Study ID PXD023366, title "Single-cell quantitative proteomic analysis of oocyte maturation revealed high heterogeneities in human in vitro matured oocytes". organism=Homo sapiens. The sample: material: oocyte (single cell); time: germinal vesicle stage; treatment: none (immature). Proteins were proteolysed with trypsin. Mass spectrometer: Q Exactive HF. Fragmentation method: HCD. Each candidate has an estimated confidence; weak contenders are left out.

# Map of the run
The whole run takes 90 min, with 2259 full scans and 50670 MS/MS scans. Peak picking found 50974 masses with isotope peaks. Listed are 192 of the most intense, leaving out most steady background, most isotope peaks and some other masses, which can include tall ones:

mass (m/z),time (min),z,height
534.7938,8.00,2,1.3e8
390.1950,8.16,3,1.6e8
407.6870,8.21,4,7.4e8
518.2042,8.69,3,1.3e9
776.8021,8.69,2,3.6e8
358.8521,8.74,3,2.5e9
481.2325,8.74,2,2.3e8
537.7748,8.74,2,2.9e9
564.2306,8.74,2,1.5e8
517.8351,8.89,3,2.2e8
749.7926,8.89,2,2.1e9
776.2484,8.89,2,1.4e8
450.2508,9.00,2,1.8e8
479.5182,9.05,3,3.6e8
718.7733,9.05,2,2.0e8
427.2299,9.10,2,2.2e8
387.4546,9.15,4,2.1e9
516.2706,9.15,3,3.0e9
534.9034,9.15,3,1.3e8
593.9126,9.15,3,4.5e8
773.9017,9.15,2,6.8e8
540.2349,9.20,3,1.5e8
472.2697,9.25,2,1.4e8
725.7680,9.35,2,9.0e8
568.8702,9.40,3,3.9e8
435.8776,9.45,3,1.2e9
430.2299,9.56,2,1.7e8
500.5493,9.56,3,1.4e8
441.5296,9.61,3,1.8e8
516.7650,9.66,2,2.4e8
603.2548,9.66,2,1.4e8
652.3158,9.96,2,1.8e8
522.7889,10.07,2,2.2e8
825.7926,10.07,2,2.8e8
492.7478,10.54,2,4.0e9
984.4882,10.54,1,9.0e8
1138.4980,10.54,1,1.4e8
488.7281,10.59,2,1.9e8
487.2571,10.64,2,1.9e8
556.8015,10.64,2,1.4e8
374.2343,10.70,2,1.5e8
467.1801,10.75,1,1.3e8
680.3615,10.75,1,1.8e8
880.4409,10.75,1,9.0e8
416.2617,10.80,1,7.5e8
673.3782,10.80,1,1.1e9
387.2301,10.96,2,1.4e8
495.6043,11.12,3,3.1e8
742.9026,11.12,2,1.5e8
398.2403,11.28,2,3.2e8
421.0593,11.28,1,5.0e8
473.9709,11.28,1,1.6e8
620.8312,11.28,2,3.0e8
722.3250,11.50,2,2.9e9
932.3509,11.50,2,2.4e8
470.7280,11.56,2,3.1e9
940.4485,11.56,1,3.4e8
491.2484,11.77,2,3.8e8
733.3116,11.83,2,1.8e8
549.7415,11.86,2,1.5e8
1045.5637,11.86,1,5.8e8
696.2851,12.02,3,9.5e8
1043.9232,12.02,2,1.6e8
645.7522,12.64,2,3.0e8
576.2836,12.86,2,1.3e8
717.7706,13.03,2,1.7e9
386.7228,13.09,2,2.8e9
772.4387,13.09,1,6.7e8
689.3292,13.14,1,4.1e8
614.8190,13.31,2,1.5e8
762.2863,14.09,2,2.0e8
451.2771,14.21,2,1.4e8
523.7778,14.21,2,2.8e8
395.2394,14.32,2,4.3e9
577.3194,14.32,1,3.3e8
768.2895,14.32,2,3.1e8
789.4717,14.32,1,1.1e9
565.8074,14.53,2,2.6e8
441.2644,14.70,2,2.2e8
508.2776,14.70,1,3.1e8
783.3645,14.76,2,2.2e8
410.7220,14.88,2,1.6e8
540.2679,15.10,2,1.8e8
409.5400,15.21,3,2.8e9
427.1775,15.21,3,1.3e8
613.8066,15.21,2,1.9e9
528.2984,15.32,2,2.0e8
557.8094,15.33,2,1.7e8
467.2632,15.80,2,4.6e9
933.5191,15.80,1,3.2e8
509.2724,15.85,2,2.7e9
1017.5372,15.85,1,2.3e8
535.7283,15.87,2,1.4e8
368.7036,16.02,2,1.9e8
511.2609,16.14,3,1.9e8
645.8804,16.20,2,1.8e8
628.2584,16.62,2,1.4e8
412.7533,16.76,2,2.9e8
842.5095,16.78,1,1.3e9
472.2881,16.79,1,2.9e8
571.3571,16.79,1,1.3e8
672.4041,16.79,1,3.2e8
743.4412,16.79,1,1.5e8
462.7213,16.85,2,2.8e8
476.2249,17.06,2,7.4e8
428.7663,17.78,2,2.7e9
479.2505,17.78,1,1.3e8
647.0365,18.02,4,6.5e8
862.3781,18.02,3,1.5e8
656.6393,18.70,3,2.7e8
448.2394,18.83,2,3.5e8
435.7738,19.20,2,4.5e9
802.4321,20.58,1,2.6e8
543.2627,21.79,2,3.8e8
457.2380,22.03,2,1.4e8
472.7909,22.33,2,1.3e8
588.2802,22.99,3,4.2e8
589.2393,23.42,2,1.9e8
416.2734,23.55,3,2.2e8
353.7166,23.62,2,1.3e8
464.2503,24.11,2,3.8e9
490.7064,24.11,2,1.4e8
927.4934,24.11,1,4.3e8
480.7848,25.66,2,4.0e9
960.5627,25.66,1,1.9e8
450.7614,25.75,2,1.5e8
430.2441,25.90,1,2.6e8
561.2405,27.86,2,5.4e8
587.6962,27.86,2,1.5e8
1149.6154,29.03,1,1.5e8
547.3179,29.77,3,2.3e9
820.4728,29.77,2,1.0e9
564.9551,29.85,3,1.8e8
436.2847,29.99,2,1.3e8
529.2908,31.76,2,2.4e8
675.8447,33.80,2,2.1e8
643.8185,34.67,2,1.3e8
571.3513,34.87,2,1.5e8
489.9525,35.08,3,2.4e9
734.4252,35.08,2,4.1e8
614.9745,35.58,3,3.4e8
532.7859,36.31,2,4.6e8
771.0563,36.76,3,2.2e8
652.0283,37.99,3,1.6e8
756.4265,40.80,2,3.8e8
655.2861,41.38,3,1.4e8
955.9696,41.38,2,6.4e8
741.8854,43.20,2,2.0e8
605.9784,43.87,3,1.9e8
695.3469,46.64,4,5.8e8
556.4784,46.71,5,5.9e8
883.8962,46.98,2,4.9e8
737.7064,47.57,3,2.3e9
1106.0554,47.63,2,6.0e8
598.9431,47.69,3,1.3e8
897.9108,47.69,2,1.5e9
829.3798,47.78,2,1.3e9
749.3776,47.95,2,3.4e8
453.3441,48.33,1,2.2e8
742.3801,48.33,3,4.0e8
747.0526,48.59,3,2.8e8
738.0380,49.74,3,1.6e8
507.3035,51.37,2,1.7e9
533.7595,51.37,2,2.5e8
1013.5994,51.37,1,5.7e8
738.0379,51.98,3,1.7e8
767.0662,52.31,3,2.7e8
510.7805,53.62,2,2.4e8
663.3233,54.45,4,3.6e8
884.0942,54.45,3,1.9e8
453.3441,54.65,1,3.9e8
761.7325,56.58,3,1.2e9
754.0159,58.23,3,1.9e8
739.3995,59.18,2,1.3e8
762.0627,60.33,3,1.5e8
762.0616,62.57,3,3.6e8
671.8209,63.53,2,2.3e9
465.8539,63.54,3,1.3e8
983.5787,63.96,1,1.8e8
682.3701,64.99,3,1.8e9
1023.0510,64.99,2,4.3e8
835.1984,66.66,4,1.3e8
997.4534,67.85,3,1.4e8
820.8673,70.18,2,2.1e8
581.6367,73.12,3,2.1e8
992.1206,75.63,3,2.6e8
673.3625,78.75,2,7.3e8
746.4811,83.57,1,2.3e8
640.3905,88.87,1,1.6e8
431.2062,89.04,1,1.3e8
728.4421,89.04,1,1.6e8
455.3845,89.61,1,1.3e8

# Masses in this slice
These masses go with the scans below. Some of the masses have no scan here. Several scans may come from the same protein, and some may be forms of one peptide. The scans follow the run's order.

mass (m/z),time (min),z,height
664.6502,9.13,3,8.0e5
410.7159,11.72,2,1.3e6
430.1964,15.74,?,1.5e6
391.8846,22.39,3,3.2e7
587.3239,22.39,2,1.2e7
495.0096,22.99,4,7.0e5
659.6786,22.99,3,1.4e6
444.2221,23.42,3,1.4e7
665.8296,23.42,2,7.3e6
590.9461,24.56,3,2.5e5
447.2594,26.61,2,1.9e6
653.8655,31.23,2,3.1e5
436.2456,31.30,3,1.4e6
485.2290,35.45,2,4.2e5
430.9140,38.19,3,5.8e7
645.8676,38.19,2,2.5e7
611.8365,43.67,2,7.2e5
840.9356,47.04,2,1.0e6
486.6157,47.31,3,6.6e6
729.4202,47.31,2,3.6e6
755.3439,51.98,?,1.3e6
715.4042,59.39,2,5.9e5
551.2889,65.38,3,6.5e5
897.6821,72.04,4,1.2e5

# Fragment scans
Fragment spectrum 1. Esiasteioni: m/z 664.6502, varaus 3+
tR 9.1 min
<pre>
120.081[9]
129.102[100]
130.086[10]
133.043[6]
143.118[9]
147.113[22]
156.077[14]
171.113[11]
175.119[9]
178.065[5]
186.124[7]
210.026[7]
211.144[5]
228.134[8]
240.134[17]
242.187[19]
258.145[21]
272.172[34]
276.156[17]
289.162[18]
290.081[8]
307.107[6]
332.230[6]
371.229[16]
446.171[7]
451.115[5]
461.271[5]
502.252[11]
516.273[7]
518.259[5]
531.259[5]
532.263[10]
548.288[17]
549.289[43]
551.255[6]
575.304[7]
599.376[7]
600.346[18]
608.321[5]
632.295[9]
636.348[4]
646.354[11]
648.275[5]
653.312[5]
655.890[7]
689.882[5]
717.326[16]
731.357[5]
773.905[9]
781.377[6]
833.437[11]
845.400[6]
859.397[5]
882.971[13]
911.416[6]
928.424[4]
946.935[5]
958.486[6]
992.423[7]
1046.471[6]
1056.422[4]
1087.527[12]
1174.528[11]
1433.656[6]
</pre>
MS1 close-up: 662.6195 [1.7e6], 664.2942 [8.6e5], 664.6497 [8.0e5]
Best hit: VAMEKPASTNSDDVRDEK (90%)
Assigned peaks: y1-H2O at 129.102, y1-NH3 at 130.086, a2 at 143.118, y1 at 147.113, b2 at 171.113, y2-H2O at 258.145, y2 at 276.156, y5 at 646.354, y13++ at 717.326, y14++ at 781.377, y16++ at 911.416, y17++ at 946.935, y13 at 1433.656

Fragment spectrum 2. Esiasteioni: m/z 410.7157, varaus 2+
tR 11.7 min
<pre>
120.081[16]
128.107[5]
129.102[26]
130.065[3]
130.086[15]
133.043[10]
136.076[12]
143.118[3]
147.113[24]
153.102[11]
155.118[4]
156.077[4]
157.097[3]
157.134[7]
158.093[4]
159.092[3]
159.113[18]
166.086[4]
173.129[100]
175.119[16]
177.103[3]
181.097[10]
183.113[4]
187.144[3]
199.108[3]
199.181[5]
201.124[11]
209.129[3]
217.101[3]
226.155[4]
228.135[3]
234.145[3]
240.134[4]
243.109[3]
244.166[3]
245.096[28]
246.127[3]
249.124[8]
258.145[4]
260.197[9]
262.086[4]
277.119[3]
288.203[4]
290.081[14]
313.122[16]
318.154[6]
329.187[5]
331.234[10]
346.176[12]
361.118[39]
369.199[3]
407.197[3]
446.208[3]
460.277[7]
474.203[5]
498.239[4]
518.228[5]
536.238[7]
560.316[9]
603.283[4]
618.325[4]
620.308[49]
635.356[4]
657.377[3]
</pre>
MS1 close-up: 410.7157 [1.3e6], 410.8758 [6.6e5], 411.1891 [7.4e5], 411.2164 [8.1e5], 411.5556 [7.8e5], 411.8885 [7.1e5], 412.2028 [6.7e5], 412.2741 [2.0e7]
Best hit: SLC(cam)EALK (99%)
Assigned peaks: y1-H2O at 129.102, y1-NH3 at 130.086, imm(C(cam)) at 133.043, y1 at 147.113, a2 at 173.129, b2-H2O at 183.113, b2 at 201.124, y2 at 260.197, y3 at 331.234, int. C(cam)EA at 361.118, y4 at 460.277, int. LC(cam)EA at 474.203, y5-NH3 at 603.283, y5 at 620.308

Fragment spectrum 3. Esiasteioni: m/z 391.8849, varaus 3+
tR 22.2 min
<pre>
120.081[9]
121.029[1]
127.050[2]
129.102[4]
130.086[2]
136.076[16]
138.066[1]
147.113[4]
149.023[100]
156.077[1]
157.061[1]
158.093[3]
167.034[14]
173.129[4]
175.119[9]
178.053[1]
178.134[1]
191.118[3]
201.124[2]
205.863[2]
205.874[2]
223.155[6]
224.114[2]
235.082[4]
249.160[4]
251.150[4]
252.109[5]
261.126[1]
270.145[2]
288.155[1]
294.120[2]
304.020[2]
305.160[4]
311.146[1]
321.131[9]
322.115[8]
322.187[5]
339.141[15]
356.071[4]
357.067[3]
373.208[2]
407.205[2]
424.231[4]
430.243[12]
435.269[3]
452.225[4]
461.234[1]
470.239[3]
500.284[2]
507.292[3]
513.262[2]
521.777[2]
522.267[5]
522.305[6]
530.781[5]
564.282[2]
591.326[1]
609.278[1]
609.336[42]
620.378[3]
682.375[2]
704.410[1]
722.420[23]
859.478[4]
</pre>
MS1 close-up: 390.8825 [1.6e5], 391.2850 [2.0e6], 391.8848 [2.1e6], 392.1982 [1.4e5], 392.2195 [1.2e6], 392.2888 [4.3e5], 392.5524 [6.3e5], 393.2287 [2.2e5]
Best hit: LSNHISSLFR (99%)
Assigned peaks: imm(F) at 120.081, y1-NH3 at 158.093, a2 at 173.129, y1 at 175.119, b2 at 201.124, int. ISS-H2O at 270.145, int. ISS at 288.155, y2-NH3 at 305.160, int. SNH-H2O at 321.131, y2 at 322.187, int. SNH at 339.141, a4 at 424.231, y7++ at 430.243, y3 at 435.269, b4 at 452.225, y9-H2O++ at 521.777, y9-NH3++ at 522.267, y4 at 522.305, y9++ at 530.781, y5-H2O at 591.326, y5 at 609.336, y6-H2O at 704.410, y6 at 722.420, y7 at 859.478

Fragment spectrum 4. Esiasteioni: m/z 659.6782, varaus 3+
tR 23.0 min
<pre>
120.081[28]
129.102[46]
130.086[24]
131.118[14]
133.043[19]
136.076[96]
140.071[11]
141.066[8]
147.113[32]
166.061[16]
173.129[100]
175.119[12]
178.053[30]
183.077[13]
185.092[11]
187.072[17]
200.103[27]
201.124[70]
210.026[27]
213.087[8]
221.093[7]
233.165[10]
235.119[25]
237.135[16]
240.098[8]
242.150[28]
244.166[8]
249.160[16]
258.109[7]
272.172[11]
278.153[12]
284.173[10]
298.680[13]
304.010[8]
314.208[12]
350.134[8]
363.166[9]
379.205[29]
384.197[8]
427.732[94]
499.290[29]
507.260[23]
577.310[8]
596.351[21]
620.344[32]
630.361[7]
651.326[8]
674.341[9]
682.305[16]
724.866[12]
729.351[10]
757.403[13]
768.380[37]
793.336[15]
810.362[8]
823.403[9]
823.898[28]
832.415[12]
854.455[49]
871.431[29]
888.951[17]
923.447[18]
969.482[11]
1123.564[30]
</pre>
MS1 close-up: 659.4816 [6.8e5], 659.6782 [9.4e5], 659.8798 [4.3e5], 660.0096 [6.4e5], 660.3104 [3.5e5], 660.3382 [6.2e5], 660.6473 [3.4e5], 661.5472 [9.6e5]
Best hit: SLLQSTSYKDPHLTQMK (99%)
Assigned peaks: y1-H2O at 129.102, y1-NH3 at 130.086, imm(Y) at 136.076, y1 at 147.113, a2 at 173.129, int. DP-CO at 185.092, b2 at 201.124, int. DP at 213.087, int. PH at 235.119, int. LQ at 242.150, y2 at 278.153, b3 at 314.208, y6++ at 379.205, y7++ at 427.732, y4 at 507.260, int. PHLTQ at 577.310, y5 at 620.344, y11++ at 674.341, y12++ at 724.866, y6 at 757.403, y13++ at 768.380, y14-H2O++ at 823.403, y14-NH3++ at 823.898, y14++ at 832.415, y7 at 854.455, y15++ at 888.951, y8 at 969.482, b10 at 1123.564

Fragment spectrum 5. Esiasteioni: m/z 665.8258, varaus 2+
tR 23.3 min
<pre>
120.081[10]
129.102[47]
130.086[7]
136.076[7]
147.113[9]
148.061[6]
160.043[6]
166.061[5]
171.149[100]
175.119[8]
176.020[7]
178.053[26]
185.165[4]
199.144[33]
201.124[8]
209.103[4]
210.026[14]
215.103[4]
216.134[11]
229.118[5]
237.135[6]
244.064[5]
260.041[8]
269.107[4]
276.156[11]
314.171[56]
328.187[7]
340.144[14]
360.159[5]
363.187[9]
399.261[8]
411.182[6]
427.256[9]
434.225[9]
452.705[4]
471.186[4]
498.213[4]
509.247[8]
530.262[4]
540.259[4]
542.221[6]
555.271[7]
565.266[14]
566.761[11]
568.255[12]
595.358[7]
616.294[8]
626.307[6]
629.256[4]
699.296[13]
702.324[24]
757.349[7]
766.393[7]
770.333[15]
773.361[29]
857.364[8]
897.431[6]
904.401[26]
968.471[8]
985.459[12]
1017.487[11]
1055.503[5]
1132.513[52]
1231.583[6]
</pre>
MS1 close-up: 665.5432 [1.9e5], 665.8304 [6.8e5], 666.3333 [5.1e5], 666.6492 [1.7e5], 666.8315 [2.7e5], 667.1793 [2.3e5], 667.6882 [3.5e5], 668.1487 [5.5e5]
Best hit: VVDLMAHMASKE (90%)
Assigned peaks: y1 at 148.061, a2 at 171.149, b2 at 199.144, int. DL-CO at 201.124, int. AH at 209.103, int. VD at 215.103, int. SK at 216.134, int. DL at 229.118, int. HM at 269.107, y2 at 276.156, b3 at 314.171, int. VDL at 328.187, int. MAH at 340.144, int. DLM at 360.159, y3 at 363.187, a4 at 399.261, int. AHMA at 411.182, b4 at 427.256, y4 at 434.225, y8++ at 452.705, int. MAHM at 471.186, y9++ at 509.247, y5 at 565.266, y10++ at 566.761, y11++ at 616.294, y6 at 702.324, b7 at 766.393, y7 at 773.361, b8 at 897.431, y8 at 904.401, b9 at 968.471, y9 at 1017.487, b10 at 1055.503, y10 at 1132.513, y11 at 1231.583

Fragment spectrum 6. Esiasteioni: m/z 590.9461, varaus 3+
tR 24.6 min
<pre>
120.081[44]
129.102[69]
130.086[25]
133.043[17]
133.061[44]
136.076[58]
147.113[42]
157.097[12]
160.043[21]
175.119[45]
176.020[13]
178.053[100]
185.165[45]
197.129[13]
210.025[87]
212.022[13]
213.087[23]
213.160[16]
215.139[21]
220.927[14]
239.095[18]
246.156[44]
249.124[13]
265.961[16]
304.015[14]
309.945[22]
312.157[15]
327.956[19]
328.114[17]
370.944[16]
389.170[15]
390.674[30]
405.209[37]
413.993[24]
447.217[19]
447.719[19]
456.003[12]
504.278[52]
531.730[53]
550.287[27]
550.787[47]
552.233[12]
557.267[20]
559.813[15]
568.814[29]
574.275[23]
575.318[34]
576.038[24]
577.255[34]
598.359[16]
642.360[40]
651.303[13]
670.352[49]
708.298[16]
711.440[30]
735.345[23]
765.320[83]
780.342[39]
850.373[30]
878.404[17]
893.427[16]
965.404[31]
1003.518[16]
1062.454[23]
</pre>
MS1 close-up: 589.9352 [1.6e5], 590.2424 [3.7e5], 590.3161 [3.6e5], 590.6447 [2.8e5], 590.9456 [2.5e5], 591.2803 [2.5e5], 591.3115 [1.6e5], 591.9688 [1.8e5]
Best hit: NHHYVELLGMSEDAR (99%)
Assigned peaks: imm(Y) at 136.076, y1 at 175.119, y2 at 246.156, b3 at 389.170, b6++ at 390.674, b7++ at 447.217, b7++ isotope at 447.719, b4 at 552.233, y5 at 577.255, b5 at 651.303, y6 at 708.298, y7 at 765.320, b6 at 780.342, y8 at 878.404, b7 at 893.427

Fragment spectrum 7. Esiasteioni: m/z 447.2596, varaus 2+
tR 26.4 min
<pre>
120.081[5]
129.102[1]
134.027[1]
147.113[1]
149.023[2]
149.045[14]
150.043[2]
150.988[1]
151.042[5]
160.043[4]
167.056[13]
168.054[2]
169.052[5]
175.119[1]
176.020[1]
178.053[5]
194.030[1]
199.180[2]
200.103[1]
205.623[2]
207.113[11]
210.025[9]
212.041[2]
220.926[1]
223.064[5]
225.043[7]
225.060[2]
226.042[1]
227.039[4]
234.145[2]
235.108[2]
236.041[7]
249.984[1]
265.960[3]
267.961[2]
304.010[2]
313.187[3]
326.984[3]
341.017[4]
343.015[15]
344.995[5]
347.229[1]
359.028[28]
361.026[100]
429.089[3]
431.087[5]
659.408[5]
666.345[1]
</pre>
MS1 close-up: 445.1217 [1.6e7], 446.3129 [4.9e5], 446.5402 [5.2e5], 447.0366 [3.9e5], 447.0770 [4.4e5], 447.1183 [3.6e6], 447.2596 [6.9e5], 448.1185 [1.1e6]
Best hit: SFAQLISK (90%)
Assigned peaks: imm(F) at 120.081, y1-H2O at 129.102, y1 at 147.113, a2 at 207.113, y2 at 234.145, b2 at 235.108, y3 at 347.229, y6 at 659.408

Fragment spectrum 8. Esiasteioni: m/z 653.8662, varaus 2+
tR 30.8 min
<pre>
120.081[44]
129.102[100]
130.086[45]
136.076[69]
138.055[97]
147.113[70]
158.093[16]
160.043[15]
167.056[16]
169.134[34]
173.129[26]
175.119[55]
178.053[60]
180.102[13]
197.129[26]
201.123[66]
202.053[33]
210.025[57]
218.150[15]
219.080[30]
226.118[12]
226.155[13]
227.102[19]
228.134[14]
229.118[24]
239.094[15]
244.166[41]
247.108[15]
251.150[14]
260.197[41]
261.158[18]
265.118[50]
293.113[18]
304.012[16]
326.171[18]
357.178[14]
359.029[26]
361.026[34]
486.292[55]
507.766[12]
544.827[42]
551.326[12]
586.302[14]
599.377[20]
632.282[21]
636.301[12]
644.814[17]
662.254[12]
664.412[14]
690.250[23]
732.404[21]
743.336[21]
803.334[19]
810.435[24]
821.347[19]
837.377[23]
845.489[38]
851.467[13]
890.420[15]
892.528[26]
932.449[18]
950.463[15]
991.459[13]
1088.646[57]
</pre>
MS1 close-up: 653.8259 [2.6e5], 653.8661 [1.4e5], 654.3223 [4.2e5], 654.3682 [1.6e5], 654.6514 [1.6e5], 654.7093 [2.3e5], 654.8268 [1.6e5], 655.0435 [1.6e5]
Best hit: AM(ox)PVEVLGHLPK (99%)
Assigned peaks: y1-H2O at 129.102, y1-NH3 at 130.086, y1 at 147.113, b2 at 219.080, y2-H2O at 226.155, y2 at 244.166, y10++ at 544.827, y5 at 551.326, y6 at 664.412, y8 at 892.528, y10 at 1088.646

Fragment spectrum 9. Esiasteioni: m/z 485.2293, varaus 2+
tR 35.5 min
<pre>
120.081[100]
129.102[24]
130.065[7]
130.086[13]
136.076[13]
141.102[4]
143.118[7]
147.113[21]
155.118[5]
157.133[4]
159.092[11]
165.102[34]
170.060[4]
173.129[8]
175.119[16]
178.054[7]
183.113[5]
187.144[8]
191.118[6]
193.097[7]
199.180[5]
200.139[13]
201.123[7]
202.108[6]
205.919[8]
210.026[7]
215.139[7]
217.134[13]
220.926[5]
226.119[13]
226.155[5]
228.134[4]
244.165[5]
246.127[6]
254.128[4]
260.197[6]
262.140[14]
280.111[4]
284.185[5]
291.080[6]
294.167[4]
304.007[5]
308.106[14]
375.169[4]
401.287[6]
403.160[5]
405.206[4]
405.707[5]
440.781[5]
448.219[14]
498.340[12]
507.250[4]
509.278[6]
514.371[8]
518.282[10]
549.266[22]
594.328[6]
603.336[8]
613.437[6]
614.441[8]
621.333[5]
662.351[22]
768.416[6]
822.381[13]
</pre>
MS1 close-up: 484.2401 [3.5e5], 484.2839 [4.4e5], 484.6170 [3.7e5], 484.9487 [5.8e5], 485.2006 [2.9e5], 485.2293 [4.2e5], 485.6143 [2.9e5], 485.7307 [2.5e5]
Best hit: FC(cam)ITWDK (99%)
Assigned peaks: imm(F) at 120.081, y1-H2O at 129.102, y1-NH3 at 130.086, y1 at 147.113, imm(W) at 159.092, y2 at 262.140, a2 at 280.111, b2 at 308.106, int. C(cam)IT at 375.169, int. TWD at 403.160, y3 at 448.219, y4 at 549.266, y5 at 662.351, y6 at 822.381

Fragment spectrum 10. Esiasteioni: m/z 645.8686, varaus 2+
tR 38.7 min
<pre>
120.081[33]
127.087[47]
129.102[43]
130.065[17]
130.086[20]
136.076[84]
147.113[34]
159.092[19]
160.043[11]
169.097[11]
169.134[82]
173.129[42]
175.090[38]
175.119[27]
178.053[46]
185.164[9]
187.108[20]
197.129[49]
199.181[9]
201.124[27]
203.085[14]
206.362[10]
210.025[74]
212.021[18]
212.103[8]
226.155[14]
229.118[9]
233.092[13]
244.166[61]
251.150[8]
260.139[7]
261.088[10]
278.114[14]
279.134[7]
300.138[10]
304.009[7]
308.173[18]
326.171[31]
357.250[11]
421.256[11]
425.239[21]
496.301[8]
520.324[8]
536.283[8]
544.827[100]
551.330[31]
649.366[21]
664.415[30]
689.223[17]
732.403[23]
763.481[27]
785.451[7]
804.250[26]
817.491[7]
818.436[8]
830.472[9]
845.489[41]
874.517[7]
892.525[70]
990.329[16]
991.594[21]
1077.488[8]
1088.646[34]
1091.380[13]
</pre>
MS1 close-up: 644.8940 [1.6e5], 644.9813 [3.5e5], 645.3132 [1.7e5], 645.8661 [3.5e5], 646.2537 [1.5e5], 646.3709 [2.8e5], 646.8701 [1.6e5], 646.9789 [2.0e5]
Compared with scan 8, this peptide measures about 16.00 Da lighter. The peaks in common include that scan's y1, y2, y5, y6, y8, y10 and y10++. Shifted by that mass: scan 8's b2 to 203.085.
Best hit: AMPVEVLGHLPK (99%)
Assigned peaks: y1-H2O at 129.102, y1-NH3 at 130.086, y1 at 147.113, a2 at 175.090, b2 at 203.085, y2-H2O at 226.155, y2 at 244.166, b3 at 300.138, int. LGH at 308.173, int. PVE at 326.171, y3 at 357.250, int. LGHL at 421.256, int. PVEV at 425.239, y9++ at 496.301, y10++ at 544.827, y5 at 551.330, y6 at 664.415, y7 at 763.481, y8-H2O at 874.517, y8 at 892.525, y9 at 991.594, y10 at 1088.646

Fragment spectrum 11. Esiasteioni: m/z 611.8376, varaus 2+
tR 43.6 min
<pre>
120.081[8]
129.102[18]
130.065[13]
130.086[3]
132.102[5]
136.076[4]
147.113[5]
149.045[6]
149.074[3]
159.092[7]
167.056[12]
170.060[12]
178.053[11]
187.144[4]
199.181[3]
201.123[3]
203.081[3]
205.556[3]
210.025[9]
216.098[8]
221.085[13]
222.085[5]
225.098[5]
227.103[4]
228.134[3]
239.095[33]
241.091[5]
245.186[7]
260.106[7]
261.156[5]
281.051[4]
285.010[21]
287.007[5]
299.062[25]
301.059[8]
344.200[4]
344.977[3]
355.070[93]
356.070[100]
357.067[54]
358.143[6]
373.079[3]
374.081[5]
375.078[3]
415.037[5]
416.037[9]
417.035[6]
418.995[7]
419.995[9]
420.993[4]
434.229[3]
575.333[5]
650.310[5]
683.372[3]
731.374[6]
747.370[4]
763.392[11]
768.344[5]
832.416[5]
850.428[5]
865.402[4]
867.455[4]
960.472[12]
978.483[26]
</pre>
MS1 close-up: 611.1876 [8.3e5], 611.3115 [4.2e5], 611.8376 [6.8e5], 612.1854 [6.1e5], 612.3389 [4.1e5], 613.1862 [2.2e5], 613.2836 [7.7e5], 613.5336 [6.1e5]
Best hit: IPHVQGMSQIL (80%)
Assigned peaks: y1 at 132.102, y2 at 245.186, b5 at 575.333, b7 at 763.392, b8-H2O at 832.416, b8 at 850.428, b9-H2O at 960.472, b9 at 978.483

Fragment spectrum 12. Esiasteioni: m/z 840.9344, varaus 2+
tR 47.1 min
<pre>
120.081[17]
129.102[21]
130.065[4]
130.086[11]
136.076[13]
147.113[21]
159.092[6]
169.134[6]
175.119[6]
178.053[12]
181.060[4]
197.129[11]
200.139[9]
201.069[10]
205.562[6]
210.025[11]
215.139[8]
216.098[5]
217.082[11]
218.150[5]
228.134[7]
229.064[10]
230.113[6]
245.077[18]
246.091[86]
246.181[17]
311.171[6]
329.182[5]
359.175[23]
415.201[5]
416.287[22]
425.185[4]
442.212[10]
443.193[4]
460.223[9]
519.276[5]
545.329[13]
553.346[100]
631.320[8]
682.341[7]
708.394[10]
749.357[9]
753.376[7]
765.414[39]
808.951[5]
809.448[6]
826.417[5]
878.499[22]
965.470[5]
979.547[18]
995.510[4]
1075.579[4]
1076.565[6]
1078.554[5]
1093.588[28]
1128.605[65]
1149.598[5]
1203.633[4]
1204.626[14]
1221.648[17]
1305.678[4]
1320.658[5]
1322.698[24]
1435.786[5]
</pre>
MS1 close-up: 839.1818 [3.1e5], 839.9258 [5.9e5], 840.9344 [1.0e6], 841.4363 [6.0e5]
Best hit: MNLTQNTLGYEGIVK (99%)
Assigned peaks: y1-H2O at 129.102, y1-NH3 at 130.086, imm(Y) at 136.076, y1 at 147.113, int. LT-H2O at 197.129, int. NL-CO at 200.139, int. LT at 215.139, int. NT at 216.098, int. NL at 228.134, b2-NH3 at 229.064, int. TQ at 230.113, b2 at 246.091, y2 at 246.181, int. NLT-H2O at 311.171, int. NLT at 329.182, b3 at 359.175, y4 at 416.287, b4-H2O at 442.212, b4-NH3 at 443.193, b4 at 460.223, y5 at 545.329, y6 at 708.394, y7 at 765.414, y8 at 878.499, y9 at 979.547, y10-H2O at 1075.579, y10-NH3 at 1076.565, y10 at 1093.588, y11-H2O at 1203.633, y11-NH3 at 1204.626, y11 at 1221.648, y12-NH3 at 1305.678, y12 at 1322.698, y13 at 1435.786
Probably co-isolated: DEFTNTC(cam)PSDKEVEIAYSDVAK (3+, m/z 840.05): y2 at 218.150, b2 at 245.077, y5 at 519.276, y6 at 682.341, y7 at 753.376, y9 at 995.510

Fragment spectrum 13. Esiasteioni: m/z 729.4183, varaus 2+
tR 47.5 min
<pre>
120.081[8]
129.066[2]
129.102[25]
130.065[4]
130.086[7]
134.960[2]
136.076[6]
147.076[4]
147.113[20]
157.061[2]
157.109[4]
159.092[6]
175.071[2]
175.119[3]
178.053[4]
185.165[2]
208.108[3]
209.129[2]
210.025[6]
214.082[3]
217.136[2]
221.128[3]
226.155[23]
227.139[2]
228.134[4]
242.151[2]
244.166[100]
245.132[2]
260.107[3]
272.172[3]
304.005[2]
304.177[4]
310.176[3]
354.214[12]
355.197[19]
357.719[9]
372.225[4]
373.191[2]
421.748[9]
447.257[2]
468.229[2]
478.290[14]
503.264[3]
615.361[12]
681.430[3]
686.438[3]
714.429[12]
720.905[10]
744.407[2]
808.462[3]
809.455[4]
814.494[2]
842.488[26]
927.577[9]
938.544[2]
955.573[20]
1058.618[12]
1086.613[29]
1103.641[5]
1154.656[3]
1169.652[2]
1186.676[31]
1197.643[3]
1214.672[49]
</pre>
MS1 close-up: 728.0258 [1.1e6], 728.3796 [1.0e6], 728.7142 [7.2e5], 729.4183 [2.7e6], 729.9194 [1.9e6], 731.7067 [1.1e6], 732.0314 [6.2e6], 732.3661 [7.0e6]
Best hit: RFPTLVQLMQPK (99%)
Assigned peaks: imm(F) at 120.081, y1-H2O at 129.102, y1-NH3 at 130.086, y1 at 147.113, int. LM-CO at 217.136, y2-H2O at 226.155, y2-NH3 at 227.139, int. VQ at 228.134, int. QL at 242.151, y2 at 244.166, int. LM at 245.132, int. MQ at 260.107, b2 at 304.177, y3-H2O at 354.214, y3-NH3 at 355.197, b6++ at 357.719, y3 at 372.225, int. QLM at 373.191, b7++ at 421.748, b8++ at 478.290, y4 at 503.264, b5 at 615.361, a6 at 686.438, b6 at 714.429, precursor-NH3++ at 720.905, y6 at 744.407, a7 at 814.494, b7 at 842.488, a8 at 927.577, b8-NH3 at 938.544, b8 at 955.573, a9 at 1058.618, b9 at 1086.613, y10 at 1154.656, a10 at 1186.676, b10-NH3 at 1197.643, b10 at 1214.672

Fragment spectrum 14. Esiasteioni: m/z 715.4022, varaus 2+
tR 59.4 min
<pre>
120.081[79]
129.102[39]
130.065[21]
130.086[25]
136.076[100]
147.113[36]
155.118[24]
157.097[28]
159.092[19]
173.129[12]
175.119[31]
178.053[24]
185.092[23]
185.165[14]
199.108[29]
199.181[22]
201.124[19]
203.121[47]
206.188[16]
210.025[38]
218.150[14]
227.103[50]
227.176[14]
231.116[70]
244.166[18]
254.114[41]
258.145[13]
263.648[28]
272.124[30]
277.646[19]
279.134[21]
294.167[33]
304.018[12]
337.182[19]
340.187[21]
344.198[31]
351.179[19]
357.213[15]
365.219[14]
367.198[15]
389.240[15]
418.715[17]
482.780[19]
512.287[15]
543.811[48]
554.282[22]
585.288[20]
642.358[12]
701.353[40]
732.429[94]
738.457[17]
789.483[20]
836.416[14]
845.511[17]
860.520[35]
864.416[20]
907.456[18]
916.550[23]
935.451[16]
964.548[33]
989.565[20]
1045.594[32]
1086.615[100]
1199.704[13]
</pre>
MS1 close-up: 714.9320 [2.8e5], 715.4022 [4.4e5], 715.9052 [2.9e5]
Best hit: PSSIEAIPFVIEK (90%)
Assigned peaks: imm(F) at 120.081, y1-H2O at 129.102, y1-NH3 at 130.086, y1 at 147.113, a2 at 157.097, b2 at 185.092, b3-H2O at 254.114, y2-H2O at 258.145, b3 at 272.124, b4-H2O at 367.198, y3 at 389.240, b6 at 585.288, y6 at 732.429, y7 at 845.511, y8 at 916.550, y9 at 1045.594
Probably co-isolated: VMLPEASLLVTTR (2+, m/z 715.41): y1 at 175.119, b2 at 231.116, b3 at 344.198, y7 at 789.483, y8 at 860.520, y9 at 989.565, y10 at 1086.615, y11 at 1199.704

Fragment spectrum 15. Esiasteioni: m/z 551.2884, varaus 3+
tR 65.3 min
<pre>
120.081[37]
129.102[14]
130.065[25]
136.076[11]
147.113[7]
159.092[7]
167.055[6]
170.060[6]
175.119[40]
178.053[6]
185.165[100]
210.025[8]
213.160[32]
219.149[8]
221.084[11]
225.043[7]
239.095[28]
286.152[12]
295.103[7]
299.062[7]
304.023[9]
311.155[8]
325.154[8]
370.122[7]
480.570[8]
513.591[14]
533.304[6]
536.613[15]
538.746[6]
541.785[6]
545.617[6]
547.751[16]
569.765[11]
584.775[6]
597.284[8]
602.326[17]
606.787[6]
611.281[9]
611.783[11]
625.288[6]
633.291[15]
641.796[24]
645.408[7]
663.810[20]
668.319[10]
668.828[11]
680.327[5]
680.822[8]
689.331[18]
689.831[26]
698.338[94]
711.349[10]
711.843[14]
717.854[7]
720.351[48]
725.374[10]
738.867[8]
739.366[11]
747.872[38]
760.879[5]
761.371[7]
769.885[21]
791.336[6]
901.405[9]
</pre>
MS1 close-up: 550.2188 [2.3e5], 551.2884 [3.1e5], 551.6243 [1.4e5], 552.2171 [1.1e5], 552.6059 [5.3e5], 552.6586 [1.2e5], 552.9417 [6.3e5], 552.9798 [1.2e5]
Best hit: unidentified

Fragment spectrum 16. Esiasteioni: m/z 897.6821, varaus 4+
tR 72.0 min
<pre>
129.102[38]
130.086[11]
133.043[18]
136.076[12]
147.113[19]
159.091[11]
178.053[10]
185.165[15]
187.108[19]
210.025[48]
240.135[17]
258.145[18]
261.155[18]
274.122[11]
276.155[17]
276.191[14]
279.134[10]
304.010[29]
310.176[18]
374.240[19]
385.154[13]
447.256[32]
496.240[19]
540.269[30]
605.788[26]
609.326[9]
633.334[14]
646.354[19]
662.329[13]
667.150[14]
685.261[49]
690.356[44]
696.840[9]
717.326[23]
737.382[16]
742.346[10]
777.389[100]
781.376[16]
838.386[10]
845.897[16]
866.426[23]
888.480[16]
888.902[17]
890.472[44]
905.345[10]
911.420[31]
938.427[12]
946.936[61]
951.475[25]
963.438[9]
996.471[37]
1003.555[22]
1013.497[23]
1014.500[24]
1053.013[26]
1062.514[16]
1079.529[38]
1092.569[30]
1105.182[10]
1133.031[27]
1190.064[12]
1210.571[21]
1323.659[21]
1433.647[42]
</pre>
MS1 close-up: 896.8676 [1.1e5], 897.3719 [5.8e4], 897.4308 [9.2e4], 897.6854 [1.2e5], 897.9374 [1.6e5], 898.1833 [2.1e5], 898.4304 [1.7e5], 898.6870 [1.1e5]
Compared with scan 1, the neutral mass is about 1595.77 Da heavier. Shared peaks include that scan's y1, y2, y5, y13, y13++, y14++, y16++ and y17++.
Best hit: DVMQNHLLQMLC(cam)LVAMEKPASTNSDDVRDEK (99%)
Assigned peaks: y1-H2O at 129.102, y1-NH3 at 130.086, imm(C(cam)) at 133.043, y1 at 147.113, a2 at 187.108, y2-H2O at 258.145, int. LC(cam) at 274.122, y2 at 276.155, b9++ at 540.269, b10++ at 605.788, y5 at 646.354, b11++ at 662.329, y13++ at 717.326, b12++ at 742.346, y14++ at 781.376, b7 at 838.386, y15++ at 845.897, y16++ at 911.420, y17-NH3++ at 938.427, y17++ at 946.936, b8 at 951.475, y8 at 963.438, y18++ at 996.471, y19++ at 1053.013, b9 at 1079.529, y20++ at 1133.031, b10 at 1210.571, b11 at 1323.659, y13 at 1433.647

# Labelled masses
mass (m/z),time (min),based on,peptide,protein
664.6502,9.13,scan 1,VAMEKPASTNSDDVRDEK,G6PD
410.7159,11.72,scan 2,SLC(cam)EALK,NLRP14
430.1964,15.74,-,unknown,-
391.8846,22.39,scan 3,LSNHISSLFR,G6PD
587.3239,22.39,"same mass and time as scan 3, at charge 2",LSNHISSLFR,G6PD
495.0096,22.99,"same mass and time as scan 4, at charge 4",SLLQSTSYKDPHLTQMK,NLRP14
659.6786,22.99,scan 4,SLLQSTSYKDPHLTQMK,NLRP14
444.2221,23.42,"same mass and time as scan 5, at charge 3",VVDLMAHMASKE,GAPDH
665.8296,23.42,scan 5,VVDLMAHMASKE,GAPDH
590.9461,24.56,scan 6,NHHYVELLGMSEDAR,NLRP14
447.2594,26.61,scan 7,SFAQLISK,NLRP14
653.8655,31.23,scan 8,AM(ox)PVEVLGHLPK,KHDC3L
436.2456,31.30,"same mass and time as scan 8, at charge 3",AM(ox)PVEVLGHLPK,KHDC3L
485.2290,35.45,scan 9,FC(cam)ITWDK,NLRP14
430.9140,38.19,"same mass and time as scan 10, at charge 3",AMPVEVLGHLPK,KHDC3L
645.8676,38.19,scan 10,AMPVEVLGHLPK,KHDC3L
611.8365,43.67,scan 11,IPHVQGMSQIL (uncertain),"KHDC3L, if the peptide is right"
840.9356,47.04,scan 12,MNLTQNTLGYEGIVK,NLRP14
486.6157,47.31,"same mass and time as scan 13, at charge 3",RFPTLVQLMQPK,KHDC3L
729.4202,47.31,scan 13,RFPTLVQLMQPK,KHDC3L
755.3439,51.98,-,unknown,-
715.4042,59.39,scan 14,PSSIEAIPFVIEK,-
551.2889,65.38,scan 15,unknown,-
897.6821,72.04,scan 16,DVMQNHLLQMLC(cam)LVAMEKPASTNSDDVRDEK,G6PD

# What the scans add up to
- Scans 1, 3 and 16: 3 peptides of Glucose-6-phosphate 1-dehydrogenase (G6PD, P11413). These scans cover residues 183-192 and 258-288 of its 515 residues.
- Scans 2, 4, 6, 7, 9 and 12: 6 peptides of NACHT, LRR and PYD domains-containing protein 14 (NLRP14, Q86W24). These scans cover residues 134-140, 228-235, 321-335, 513-529, 748-754 and 1019-1033 of its 1093 residues.
- Scans 8, 10 and 13: 2 peptides of KH domain-containing protein 3 (KHDC3L, Q587J8). These scans cover residues 6-29 of its 217 residues. Scan 11 may belong here too.